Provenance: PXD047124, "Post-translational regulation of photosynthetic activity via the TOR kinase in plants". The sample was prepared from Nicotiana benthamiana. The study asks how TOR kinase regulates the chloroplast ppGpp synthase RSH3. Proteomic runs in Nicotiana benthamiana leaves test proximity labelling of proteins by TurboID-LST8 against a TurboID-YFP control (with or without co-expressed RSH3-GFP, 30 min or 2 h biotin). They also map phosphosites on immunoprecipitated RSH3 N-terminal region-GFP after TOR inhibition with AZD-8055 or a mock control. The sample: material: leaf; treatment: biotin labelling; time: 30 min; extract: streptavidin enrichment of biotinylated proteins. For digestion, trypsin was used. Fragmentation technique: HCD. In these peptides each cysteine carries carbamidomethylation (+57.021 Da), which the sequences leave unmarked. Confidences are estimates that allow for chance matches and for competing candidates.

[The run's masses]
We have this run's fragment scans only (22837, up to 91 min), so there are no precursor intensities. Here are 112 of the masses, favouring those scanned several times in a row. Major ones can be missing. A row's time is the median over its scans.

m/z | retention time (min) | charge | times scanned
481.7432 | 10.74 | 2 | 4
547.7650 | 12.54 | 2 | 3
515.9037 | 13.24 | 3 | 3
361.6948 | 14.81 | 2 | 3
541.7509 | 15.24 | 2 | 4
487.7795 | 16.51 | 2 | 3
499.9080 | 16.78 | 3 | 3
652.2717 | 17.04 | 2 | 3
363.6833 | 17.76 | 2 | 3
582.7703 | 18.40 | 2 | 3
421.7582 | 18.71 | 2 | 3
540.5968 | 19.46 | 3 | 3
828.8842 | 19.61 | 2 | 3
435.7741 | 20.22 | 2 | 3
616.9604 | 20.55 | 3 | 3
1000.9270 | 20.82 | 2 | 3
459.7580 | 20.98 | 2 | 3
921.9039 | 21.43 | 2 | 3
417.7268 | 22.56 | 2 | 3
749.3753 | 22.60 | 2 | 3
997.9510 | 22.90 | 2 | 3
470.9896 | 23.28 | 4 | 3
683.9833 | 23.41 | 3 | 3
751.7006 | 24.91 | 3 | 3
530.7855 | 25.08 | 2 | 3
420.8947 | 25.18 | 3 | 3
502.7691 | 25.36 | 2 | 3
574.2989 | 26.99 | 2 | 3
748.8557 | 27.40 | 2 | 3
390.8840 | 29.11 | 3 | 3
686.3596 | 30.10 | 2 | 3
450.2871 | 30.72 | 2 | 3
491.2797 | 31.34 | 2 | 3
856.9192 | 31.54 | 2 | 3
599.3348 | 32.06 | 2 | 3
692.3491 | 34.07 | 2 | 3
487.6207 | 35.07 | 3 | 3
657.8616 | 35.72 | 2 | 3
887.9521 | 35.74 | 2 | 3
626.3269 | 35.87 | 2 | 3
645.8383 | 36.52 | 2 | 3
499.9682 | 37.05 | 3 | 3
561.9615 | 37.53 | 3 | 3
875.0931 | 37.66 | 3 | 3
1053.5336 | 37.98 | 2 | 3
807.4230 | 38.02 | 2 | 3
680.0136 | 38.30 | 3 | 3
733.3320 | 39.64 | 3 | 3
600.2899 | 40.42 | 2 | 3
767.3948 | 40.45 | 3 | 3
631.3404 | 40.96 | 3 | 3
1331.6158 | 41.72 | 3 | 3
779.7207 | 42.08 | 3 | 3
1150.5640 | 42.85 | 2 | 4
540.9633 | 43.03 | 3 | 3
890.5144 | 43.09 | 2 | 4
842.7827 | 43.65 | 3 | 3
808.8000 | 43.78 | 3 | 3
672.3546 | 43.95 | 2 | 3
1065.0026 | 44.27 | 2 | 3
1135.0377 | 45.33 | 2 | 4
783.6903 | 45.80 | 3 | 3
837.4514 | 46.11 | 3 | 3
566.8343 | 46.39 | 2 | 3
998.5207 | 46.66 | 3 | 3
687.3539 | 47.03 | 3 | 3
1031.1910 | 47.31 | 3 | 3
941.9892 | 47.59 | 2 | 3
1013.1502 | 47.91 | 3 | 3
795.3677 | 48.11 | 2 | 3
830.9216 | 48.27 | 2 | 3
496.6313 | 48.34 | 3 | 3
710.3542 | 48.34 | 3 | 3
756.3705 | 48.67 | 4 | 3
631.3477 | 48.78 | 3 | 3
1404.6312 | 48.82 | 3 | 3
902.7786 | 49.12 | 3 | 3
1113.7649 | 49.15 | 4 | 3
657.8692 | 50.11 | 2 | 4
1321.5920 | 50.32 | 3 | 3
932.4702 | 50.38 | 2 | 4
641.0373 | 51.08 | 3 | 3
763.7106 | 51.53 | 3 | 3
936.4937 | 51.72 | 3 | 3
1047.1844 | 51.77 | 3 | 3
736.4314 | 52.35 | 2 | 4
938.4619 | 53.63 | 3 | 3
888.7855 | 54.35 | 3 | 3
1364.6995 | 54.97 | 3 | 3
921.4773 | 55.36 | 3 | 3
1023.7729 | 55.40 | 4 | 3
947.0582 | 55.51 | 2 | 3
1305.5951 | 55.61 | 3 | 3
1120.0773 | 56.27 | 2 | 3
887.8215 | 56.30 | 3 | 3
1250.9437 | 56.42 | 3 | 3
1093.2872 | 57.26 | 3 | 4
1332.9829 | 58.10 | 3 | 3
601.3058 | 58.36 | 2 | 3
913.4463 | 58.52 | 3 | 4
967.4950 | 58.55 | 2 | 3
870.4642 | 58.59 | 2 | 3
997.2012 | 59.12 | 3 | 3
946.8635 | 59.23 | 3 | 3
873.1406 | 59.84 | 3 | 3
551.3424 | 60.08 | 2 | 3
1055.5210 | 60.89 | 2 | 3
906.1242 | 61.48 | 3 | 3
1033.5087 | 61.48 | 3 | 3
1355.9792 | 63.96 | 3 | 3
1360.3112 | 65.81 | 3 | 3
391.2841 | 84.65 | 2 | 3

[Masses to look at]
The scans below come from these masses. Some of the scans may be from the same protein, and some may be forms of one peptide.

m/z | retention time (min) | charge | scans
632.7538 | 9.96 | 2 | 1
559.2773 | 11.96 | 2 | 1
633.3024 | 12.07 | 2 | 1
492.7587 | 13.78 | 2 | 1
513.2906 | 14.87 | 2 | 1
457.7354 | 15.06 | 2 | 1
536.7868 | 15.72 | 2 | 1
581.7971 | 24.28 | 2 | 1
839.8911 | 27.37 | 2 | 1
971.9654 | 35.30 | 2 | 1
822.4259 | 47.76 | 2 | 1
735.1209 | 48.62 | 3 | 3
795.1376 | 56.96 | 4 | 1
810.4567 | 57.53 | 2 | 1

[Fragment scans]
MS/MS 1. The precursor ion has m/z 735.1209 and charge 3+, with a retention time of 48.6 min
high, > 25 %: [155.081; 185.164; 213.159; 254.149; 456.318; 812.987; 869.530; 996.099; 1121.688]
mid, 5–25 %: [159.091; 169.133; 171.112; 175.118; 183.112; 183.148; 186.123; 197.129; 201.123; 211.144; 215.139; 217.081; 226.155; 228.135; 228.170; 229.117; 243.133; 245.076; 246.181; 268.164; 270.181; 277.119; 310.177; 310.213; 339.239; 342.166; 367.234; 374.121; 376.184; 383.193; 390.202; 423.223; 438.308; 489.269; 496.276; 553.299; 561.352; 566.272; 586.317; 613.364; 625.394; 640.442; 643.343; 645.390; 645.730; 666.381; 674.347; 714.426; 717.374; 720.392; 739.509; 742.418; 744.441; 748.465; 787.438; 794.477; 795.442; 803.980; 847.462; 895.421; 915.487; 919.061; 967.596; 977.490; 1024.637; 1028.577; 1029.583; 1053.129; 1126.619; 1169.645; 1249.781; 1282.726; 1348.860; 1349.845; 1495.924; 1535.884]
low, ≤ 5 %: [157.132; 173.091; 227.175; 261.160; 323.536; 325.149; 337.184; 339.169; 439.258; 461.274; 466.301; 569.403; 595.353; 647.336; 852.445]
Annotated peaks: 185.16 (a(2)); 1121.69 (y(11)); 996.10 (y(19)^2); 456.32 (y(4)); 869.53 (y(16)^2); 254.15 (GPV internal); 812.99 (y(15)^2); 155.08 (GP internal); 213.16 (b(2)); 625.39 (y(12)^2); 169.13 (PV-CO internal); 1249.78 (y(12)); 339.24 (a(4)); 748.47 (y(14)^2); 197.13 (PV internal); 310.21 (PVI internal); 390.20 (IEF internal); 919.06 (y(17)^2); 211.14 (LP internal); 561.35 (y(11)^2); 226.16 (KP internal); 367.23 (b(4)); 489.27 (VIEF internal); 228.17 (y(2)-H2O); 967.60 (y(18)^2); 383.19 (PGID internal); 803.98 (y(15)-H2O^2); 201.12 (ID-CO internal); 243.13 (IE internal); 270.18 (b(3)); 739.51 (y(7)); 553.30 (PGIDVA internal); 246.18 (y(2)); 171.11 (IG internal); 183.15 (LP-CO internal); 215.14 (IE-CO internal); 229.12 (ID internal); 640.44 (y(6)); 1024.64 (y(10)); 438.31 (y(4)-H2O); 268.16 (IGP internal); 376.18 (EFV internal); 1348.86 (y(13)); 1495.92 (y(14)); 277.12 (EF internal); 569.40 (y(5)); 466.30 (b(5)); 439.26 (PVIE internal)
Top hit: VIGPVIEFVKPGIDVALPLVK
Confidence: high

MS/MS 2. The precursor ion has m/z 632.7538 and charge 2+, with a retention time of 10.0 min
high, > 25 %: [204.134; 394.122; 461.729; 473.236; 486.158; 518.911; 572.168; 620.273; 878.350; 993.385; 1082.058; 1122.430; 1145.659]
Annotated peaks: 993.39 (y(9)); 1122.43 (y(10)); 473.24 (y(5)); 620.27 (y(6)); 878.35 (y(8)); 204.13 (y(2))
Top hit: AAEDEEM[Oxidation]GPDGK
Confidence: high

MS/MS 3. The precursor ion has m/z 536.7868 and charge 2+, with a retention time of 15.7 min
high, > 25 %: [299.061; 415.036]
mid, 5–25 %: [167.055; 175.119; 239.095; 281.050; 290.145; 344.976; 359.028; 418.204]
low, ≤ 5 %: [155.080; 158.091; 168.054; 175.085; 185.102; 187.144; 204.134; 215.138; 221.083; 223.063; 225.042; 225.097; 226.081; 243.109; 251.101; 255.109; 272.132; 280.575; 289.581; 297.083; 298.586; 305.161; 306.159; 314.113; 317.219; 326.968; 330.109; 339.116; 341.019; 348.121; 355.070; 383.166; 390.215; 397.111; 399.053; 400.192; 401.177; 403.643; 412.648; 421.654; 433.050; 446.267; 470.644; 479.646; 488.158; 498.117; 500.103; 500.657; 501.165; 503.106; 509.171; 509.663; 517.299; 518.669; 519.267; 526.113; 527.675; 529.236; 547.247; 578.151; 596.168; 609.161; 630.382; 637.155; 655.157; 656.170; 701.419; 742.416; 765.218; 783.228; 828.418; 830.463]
Annotated peaks: 830.46 (y(8)); 701.42 (y(7)); 517.30 (y(5)); 226.08 (b(2)-NH3); 243.11 (b(2)); 630.38 (y(6)); 317.22 (y(3)); 225.10 (b(2)-H2O)
Top hit: NQEAIAEAVK
Confidence: fairly high

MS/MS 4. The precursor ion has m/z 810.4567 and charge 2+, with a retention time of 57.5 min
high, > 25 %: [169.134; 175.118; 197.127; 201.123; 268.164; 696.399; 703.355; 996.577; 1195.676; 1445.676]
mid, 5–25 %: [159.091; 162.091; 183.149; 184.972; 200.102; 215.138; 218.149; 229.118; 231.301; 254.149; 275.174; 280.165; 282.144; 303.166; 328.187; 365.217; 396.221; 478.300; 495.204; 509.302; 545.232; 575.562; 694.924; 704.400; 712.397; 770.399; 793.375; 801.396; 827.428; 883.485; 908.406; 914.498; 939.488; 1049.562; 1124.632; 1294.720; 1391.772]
Annotated peaks: 1195.68 (y(10)); 696.40 (y(12)^2); 201.12 (a(2)); 996.58 (y(8)); 268.16 (PVA internal); 883.49 (y(7)); 1124.63 (y(9)); 229.12 (b(2)); 218.15 (y(2)); 396.22 (PVAQ internal); 1294.72 (y(11)); 770.40 (y(6)); 365.22 (y(3)); 1391.77 (y(12)); 478.30 (y(4))
Top hit: VEPVAQLLEYLFAK
Confidence: high

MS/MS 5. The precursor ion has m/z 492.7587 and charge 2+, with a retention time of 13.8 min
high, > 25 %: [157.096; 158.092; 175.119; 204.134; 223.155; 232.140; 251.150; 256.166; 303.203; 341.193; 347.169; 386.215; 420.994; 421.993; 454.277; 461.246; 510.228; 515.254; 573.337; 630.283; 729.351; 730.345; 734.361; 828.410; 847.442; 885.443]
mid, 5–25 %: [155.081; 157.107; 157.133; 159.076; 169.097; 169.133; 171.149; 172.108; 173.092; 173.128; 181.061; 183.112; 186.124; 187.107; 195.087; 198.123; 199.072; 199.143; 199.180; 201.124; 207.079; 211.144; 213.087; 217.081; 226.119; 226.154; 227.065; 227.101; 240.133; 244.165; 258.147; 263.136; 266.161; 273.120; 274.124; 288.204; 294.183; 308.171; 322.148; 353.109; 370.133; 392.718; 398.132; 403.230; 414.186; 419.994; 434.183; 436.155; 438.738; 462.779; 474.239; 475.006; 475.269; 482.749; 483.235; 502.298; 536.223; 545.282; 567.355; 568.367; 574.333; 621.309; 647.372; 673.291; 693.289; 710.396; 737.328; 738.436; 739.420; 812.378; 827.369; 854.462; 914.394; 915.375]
Annotated peaks: 630.28 (y(5)); 175.12 (y(1)); 729.35 (y(6)); 885.44 (y(8)); 515.25 (y(4)); 256.17 (b(3)); 386.22 (y(3)); 157.10 (b(2)); 158.09 (y(1)-NH3); 157.11 (y(1)-H2O)
Top hit: VGVVDEPNR
Confidence: high

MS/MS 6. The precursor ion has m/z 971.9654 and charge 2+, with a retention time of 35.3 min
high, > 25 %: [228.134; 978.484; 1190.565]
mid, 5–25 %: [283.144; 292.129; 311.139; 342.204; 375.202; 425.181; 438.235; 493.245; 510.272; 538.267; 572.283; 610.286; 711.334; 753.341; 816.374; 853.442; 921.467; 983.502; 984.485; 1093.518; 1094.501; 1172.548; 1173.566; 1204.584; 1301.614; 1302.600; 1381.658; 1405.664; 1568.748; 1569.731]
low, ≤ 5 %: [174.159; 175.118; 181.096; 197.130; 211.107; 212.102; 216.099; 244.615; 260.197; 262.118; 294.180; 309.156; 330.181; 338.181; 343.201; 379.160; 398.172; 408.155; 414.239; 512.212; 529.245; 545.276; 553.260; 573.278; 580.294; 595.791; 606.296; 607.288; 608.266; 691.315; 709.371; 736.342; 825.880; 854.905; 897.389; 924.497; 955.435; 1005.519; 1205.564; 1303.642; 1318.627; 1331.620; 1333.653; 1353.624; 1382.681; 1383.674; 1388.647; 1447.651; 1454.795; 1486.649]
Annotated peaks: 1190.57 (y(12)); 228.13 (b(2)); 978.48 (y(10)); 375.20 (b(3)); 1405.66 (y(14)); 1301.61 (y(13)-NH3); 1172.55 (y(12)-H2O); 610.29 (y(6)); 711.33 (y(7)); 438.24 (y(4)); 283.14 (FY-CO internal); 510.27 (a(4)); 425.18 (NFY internal); 921.47 (y(9)); 1093.52 (y(11)); 311.14 (FY internal); 538.27 (b(4)); 292.13 (GSF internal); 1568.75 (y(15)); 1318.63 (y(13)); 211.11 (b(2)-NH3); 1388.65 (y(14)-NH3); 736.34 (b(6)-NH3); 379.16 (YSQ internal); 607.29 (b(5)-H2O); 553.26 (y(5)); 398.17 (FYS internal); 1333.65 (b(12)); 294.18 (y(2)); 216.10 (SQ internal); 262.12 (NF internal); 608.27 (b(5)-NH3); 595.79 (y(12)^2); 512.21 (NFYS internal)
Top hit: LNFYSQPDGPLTGDGSFK
Confidence: high

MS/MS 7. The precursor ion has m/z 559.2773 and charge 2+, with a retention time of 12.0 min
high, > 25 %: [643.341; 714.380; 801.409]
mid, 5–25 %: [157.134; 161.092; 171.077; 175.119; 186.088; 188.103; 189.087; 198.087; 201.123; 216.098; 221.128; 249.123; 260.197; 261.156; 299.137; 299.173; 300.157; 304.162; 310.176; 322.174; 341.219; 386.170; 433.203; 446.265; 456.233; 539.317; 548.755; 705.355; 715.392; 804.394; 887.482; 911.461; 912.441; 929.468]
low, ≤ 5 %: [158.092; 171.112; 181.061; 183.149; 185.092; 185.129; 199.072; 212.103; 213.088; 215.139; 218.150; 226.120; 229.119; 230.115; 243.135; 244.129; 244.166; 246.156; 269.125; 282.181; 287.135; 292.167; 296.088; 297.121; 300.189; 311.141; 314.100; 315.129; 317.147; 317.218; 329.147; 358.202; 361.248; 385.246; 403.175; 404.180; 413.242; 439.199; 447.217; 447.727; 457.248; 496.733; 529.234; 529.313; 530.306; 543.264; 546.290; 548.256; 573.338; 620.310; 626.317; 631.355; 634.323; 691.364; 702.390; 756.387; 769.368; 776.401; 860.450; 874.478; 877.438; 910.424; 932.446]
Annotated peaks: 643.34 (y(5)); 801.41 (y(7)); 714.38 (y(6)); 929.47 (y(8)); 456.23 (y(8)-H2O^2); 175.12 (y(1)); 171.08 (b(2)-H2O); 322.17 (y(5)^2); 912.44 (y(8)-NH3); 304.16 (y(2)); 161.09 (a(2)); 299.14 (b(3)-H2O); 189.09 (b(2)); 433.20 (y(3)); 198.09 (QS-H2O internal); 188.10 (QS-CO internal); 911.46 (y(8)-H2O); 386.17 (b(4)-H2O); 216.10 (QS internal); 287.14 (y(2)-NH3); 212.10 (TQ-H2O internal); 404.18 (b(4)); 158.09 (y(1)-NH3); 230.12 (TQ internal); 626.32 (y(5)-NH3); 546.29 (y(4)); 243.14 (IE internal); 215.14 (IE-CO internal); 282.18 (API internal); 317.15 (b(3))
Top hit: STQSAPIEER
Confidence: high

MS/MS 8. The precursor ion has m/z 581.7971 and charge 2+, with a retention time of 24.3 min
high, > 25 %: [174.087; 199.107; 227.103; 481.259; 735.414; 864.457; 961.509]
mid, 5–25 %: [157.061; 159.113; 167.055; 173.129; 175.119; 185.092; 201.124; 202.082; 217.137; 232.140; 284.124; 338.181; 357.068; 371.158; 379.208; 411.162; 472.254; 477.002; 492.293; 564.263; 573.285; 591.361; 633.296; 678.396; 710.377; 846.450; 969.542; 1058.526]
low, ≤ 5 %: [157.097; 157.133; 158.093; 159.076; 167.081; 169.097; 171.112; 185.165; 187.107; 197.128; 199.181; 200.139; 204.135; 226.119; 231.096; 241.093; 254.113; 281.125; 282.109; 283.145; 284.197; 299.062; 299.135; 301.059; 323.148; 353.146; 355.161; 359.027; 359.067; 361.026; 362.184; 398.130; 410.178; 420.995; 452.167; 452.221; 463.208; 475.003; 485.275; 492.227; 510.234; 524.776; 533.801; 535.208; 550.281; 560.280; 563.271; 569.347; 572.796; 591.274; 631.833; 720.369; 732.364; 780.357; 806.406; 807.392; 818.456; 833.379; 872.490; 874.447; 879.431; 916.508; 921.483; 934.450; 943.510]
Annotated peaks: 735.41 (y(7)); 481.26 (y(9)^2); 961.51 (y(9)); 864.46 (y(8)); 174.09 (a(2)); 227.10 (PE internal); 199.11 (PE-CO internal); 492.29 (y(4)); 202.08 (b(2)); 175.12 (y(1)); 678.40 (y(6)); 591.36 (y(5)); 379.21 (y(3)); 472.25 (y(9)-H2O^2); 232.14 (y(2)); 846.45 (y(8)-H2O); 284.12 (PEG internal); 185.09 (SP internal); 159.11 (SV-CO internal); 371.16 (SPEG internal); 573.29 (prec-NH3^2); 167.08 (SP-H2O internal); 524.78 (y(10)^2); 572.80 (prec-H2O^2); 157.10 (SP-CO internal); 299.14 (b(3)); 282.11 (b(3)-NH3); 362.18 (y(3)-NH3); 169.10 (SV-H2O internal); 281.13 (b(3)-H2O); 187.11 (SV internal); 158.09 (y(1)-NH3)
Top hit: NSPEGSVLFGR
Confidence: high

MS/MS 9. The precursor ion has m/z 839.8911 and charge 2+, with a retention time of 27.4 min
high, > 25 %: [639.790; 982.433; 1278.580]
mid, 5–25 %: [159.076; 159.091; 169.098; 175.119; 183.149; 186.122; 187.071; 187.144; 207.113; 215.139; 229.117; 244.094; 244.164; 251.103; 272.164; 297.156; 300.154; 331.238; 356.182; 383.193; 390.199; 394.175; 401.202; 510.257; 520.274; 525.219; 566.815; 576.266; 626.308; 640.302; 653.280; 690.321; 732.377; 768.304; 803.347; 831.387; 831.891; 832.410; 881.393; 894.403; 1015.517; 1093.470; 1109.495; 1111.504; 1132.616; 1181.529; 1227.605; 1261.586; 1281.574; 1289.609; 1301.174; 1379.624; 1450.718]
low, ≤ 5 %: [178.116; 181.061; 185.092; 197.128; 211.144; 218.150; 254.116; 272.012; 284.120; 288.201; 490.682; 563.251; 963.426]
Annotated peaks: 1278.58 (y(11)); 639.79 (y(11)^2); 982.43 (y(8)); 300.15 (b(3)); 187.07 (b(2)); 401.20 (b(4)); 215.14 (LT internal); 881.39 (y(7)); 768.30 (y(6)); 297.16 (PAQ internal); 653.28 (y(5)); 1093.47 (y(9)-NH3); 1181.53 (y(10)); 169.10 (PA internal); 690.32 (y(12)^2); 1379.62 (y(12)); 525.22 (y(4)); 187.14 (LT-CO internal); 383.19 (b(4)-H2O); 831.89 (prec-NH3^2+i); 394.18 (y(3)); 159.08 (a(2)); 831.39 (prec-NH3^2); 272.16 (a(3)); 244.09 (DQ internal); 229.12 (LD internal); 197.13 (LT-H2O internal)
Top hit: GELTPAQTLDQMCSK
Confidence: high

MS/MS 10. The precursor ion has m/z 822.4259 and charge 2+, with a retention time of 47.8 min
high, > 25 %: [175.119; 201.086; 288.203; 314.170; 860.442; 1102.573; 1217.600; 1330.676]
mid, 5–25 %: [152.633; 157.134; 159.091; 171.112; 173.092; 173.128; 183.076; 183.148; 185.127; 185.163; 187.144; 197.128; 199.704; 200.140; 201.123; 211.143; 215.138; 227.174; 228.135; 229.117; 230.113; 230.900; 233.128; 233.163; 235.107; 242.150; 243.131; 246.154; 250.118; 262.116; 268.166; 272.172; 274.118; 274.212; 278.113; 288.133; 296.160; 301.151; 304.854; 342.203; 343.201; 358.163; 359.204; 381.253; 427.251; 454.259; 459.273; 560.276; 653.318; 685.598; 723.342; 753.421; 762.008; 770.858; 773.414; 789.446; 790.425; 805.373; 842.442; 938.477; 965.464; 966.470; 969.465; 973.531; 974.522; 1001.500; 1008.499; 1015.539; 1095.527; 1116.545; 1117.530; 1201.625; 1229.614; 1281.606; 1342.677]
Annotated peaks: 1217.60 (y(10)); 201.09 (b(2)); 860.44 (y(7)); 175.12 (y(1)); 288.20 (y(2)); 1102.57 (y(9)); 314.17 (b(3)); 1330.68 (y(11)); 973.53 (y(8)); 201.12 (LS internal); 215.14 (EL-CO internal); 173.09 (a(2)); 773.41 (y(6)); 229.12 (ID internal); 296.16 (b(3)-H2O); 653.32 (b(6)-H2O); 427.25 (b(4)); 173.13 (LS-CO internal); 842.44 (y(7)-H2O); 342.20 (LID internal); 183.08 (b(2)-H2O); 243.13 (EL internal); 157.13 (AL-CO internal); 358.16 (IDE internal); 185.13 (AL internal); 227.17 (LI internal)
Top hit: EALIDELSQELDIR
Confidence: high

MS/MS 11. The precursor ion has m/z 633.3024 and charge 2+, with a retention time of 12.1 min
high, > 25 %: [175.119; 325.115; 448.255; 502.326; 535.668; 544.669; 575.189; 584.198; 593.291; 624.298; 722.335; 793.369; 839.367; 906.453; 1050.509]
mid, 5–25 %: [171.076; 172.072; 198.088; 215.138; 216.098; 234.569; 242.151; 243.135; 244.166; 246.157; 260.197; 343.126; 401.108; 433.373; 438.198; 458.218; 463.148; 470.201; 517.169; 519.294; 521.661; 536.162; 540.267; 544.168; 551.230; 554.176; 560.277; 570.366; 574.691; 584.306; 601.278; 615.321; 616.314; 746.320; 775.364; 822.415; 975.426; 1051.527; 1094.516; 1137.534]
Annotated peaks: 793.37 (y(7)); 624.30 (prec-H2O^2); 722.34 (y(6)); 175.12 (y(1)); 593.29 (y(5)); 1050.51 (y(10)); 906.45 (y(8)); 343.13 (b(4)-NH3); 775.36 (y(7)-H2O); 1137.53 (y(11)); 216.10 (b(2)); 198.09 (b(2)-H2O)
Top hit: QSGSLAESETTR
Confidence: high

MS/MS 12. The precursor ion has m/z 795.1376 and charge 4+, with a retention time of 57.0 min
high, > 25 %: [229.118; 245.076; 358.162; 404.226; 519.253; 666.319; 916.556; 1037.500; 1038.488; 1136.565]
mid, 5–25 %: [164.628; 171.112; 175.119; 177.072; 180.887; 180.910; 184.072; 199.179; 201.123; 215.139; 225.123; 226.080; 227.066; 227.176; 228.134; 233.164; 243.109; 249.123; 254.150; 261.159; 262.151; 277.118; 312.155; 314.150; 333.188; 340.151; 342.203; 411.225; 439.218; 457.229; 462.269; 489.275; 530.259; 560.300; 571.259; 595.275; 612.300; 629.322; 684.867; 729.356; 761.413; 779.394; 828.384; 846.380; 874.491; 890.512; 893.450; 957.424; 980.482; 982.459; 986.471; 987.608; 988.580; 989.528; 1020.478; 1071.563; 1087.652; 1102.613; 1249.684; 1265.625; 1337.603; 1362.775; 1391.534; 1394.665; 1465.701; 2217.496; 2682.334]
Annotated peaks: 1037.50 (y(10)); 666.32 (y(6)); 245.08 (b(2)); 404.23 (y(4)); 1038.49 (y(20)-NH3^2); 519.25 (y(5)); 358.16 (b(3)); 1136.57 (y(11)); 229.12 (DI internal); 243.11 (NQ internal); 1265.63 (y(12)); 439.22 (b(4)-H2O); 893.45 (y(8)); 457.23 (b(4)); 201.12 (SL internal); 980.48 (y(9)); 1020.48 (y(10)-NH3); 340.15 (b(3)-H2O); 779.39 (y(7)); 262.15 (y(2)); 986.47 (b(9)); 333.19 (y(3)); 227.07 (b(2)-H2O); 228.13 (LN internal); 982.46 (y(19)^2); 175.12 (y(1)); 261.16 (IF internal); 171.11 (AV internal); 233.16 (IF-CO internal)
Top hit: EDIVSSLNQVESAVNQAQEVGSNIFDAASR
Confidence: high

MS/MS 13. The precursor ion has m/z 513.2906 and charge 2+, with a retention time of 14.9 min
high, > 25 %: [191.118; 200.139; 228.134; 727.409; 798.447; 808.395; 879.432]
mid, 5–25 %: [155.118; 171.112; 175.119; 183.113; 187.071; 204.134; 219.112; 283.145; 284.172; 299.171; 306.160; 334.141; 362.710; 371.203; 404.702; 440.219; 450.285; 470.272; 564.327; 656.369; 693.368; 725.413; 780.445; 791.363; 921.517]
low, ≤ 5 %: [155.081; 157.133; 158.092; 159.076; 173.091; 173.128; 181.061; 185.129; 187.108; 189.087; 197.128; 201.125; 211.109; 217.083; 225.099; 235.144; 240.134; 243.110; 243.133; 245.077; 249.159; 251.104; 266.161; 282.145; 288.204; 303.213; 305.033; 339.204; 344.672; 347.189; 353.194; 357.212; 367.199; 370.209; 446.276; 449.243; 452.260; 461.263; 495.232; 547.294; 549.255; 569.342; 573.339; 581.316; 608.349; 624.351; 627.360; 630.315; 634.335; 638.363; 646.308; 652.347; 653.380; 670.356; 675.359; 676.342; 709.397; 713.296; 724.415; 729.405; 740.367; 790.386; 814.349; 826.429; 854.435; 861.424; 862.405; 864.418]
Annotated peaks: 200.14 (a(2)); 798.45 (y(8)); 228.13 (b(2)); 727.41 (y(7)); 656.37 (y(6)); 299.17 (b(3)); 371.20 (y(3)); 284.17 (y(2)); 470.27 (y(4)); 266.16 (y(2)-H2O); 225.10 (SH internal); 157.13 (IA-CO internal); 569.34 (y(5)); 709.40 (y(7)-H2O); 185.13 (IA internal); 452.26 (y(4)-H2O); 370.21 (b(4)); 187.11 (SV internal); 211.11 (b(2)-NH3); 282.15 (b(3)-NH3); 353.19 (y(3)-H2O); 357.21 (ASVV internal); 159.08 (AS internal)
Top hit: NIAASVVSHK
Confidence: high
Further peaks fit a co-eluting peptide: FADENFKR (2+, m/z 513.75): 175.12 (y(1)); 219.11 (b(2)); 303.21 (y(2)); 334.14 (b(3)); 450.29 (y(3)); 564.33 (y(4)); 693.37 (y(5)); 808.40 (y(6)); 879.43 (y(7))

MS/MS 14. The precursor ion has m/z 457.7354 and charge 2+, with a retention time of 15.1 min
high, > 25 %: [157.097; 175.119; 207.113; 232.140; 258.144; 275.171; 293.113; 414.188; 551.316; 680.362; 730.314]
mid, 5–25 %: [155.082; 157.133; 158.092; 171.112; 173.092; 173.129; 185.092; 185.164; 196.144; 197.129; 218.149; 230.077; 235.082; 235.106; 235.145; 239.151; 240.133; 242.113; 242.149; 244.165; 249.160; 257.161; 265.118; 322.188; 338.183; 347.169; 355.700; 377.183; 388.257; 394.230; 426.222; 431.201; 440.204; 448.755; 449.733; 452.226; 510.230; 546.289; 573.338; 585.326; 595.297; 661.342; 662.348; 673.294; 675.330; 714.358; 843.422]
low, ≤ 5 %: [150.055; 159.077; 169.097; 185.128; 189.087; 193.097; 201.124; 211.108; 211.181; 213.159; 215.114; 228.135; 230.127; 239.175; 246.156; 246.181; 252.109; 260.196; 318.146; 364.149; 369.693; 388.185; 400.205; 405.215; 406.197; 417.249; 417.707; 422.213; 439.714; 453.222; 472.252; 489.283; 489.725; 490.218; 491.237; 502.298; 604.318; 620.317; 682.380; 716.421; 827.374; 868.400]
Annotated peaks: 207.11 (a(2)); 680.36 (y(5)); 258.14 (y(2)-NH3); 551.32 (y(4)); 275.17 (y(2)); 662.35 (y(5)-H2O); 235.11 (b(2)); 257.16 (y(2)-H2O); 388.26 (y(3)); 843.42 (y(6)); 405.22 (YIQ internal); 364.15 (b(3)); 388.19 (EYI-H2O internal); 422.21 (y(6)^2); 406.20 (EYI internal)
Top hit: AYEYIQK
Confidence: fairly high
Further peaks fit a co-eluting peptide: SPGYYDGR (2+, m/z 457.71): 175.12 (y(1)); 185.09 (b(2)); 232.14 (y(2)); 242.11 (b(3)); 347.17 (y(3)); 510.23 (y(4)); 673.29 (y(5)); 730.31 (y(6))

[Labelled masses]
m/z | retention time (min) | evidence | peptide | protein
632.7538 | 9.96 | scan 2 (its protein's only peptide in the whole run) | AAEDEEM[Oxidation]GPDGK | Pre-mRNA-processing factor 19 (A0A1U7WF77) (rests on one peptide)
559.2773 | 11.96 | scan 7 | STQSAPIEER | Eukaryotic translation initiation factor isoform 4G-1-like isoform X2 (A0A1U7YI86)
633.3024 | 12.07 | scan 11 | QSGSLAESETTR | LOW QUALITY PROTEIN: myosin heavy chain, cardiac muscle isoform (A0A1U7YLK7)
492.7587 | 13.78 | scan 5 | VGVVDEPNR | GRX1 (J7EYL4)
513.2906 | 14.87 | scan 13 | NIAASVVSHK | GRX1 (J7EYL4)
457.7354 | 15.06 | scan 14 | AYEYIQK | Tripeptidyl-peptidase 2 (A0A1U7Y430)
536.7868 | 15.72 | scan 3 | NQEAIAEAVK | Tripeptidyl-peptidase 2 (A0A1U7Y430)
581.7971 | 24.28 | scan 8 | NSPEGSVLFGR | Tripeptidyl-peptidase 2 (A0A1U7Y430)
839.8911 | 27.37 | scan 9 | GELTPAQTLDQMCSK | Calcium sensing receptor, chloroplastic (A0A1U7V6R3)
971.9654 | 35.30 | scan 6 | LNFYSQPDGPLTGDGSFK | Tripeptidyl-peptidase 2 (A0A1U7Y430)
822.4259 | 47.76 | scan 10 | EALIDELSQELDIR | LOW QUALITY PROTEIN: myosin heavy chain, cardiac muscle isoform (A0A1U7YLK7)
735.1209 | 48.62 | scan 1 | VIGPVIEFVKPGIDVALPLVK | a variant or close relative of Calcium sensing receptor, chloroplastic (A0A1U7V6R3)
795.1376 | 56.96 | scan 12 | EDIVSSLNQVESAVNQAQEVGSNIFDAASR | Calcium sensing receptor, chloroplastic (A0A1U7V6R3) (or a close relative)
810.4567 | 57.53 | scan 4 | VEPVAQLLEYLFAK | Eukaryotic translation initiation factor isoform 4G-1-like isoform X2 (A0A1U7YI86)

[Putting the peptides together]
- Scans 1, 9 and 12: 3 peptides of Calcium sensing receptor, chloroplastic (LOC104214141, A0A1U7V6R3, Nicotiana sylvestris) or of its close relatives.
- Scans 3, 6, 8 and 14: 4 peptides of Tripeptidyl-peptidase 2 (LOC104243251, A0A1U7Y430, Nicotiana sylvestris). These scans cover residues 208-217, 583-589, 1011-1028 and 1053-1063 of its 1354 residues.
- Scans 4 and 7: 2 peptides of Eukaryotic translation initiation factor isoform 4G-1-like isoform X2 (LOC104244756, A0A1U7YI86, Nicotiana sylvestris). These scans cover residues 124-133 and 662-675 of its 775 residues.
- Scans 5 and 13: 2 peptides of GRX1 (J7EYL4, Nicotiana benthamiana). These scans cover residues 111-120 and 132-140 of its 298 residues.
- Scans 10 and 11: 2 peptides of LOW QUALITY PROTEIN: myosin heavy chain, cardiac muscle isoform (LOC104250097, A0A1U7YLK7, Nicotiana sylvestris). These scans cover residues 226-237 and 315-328 of its 1315 residues.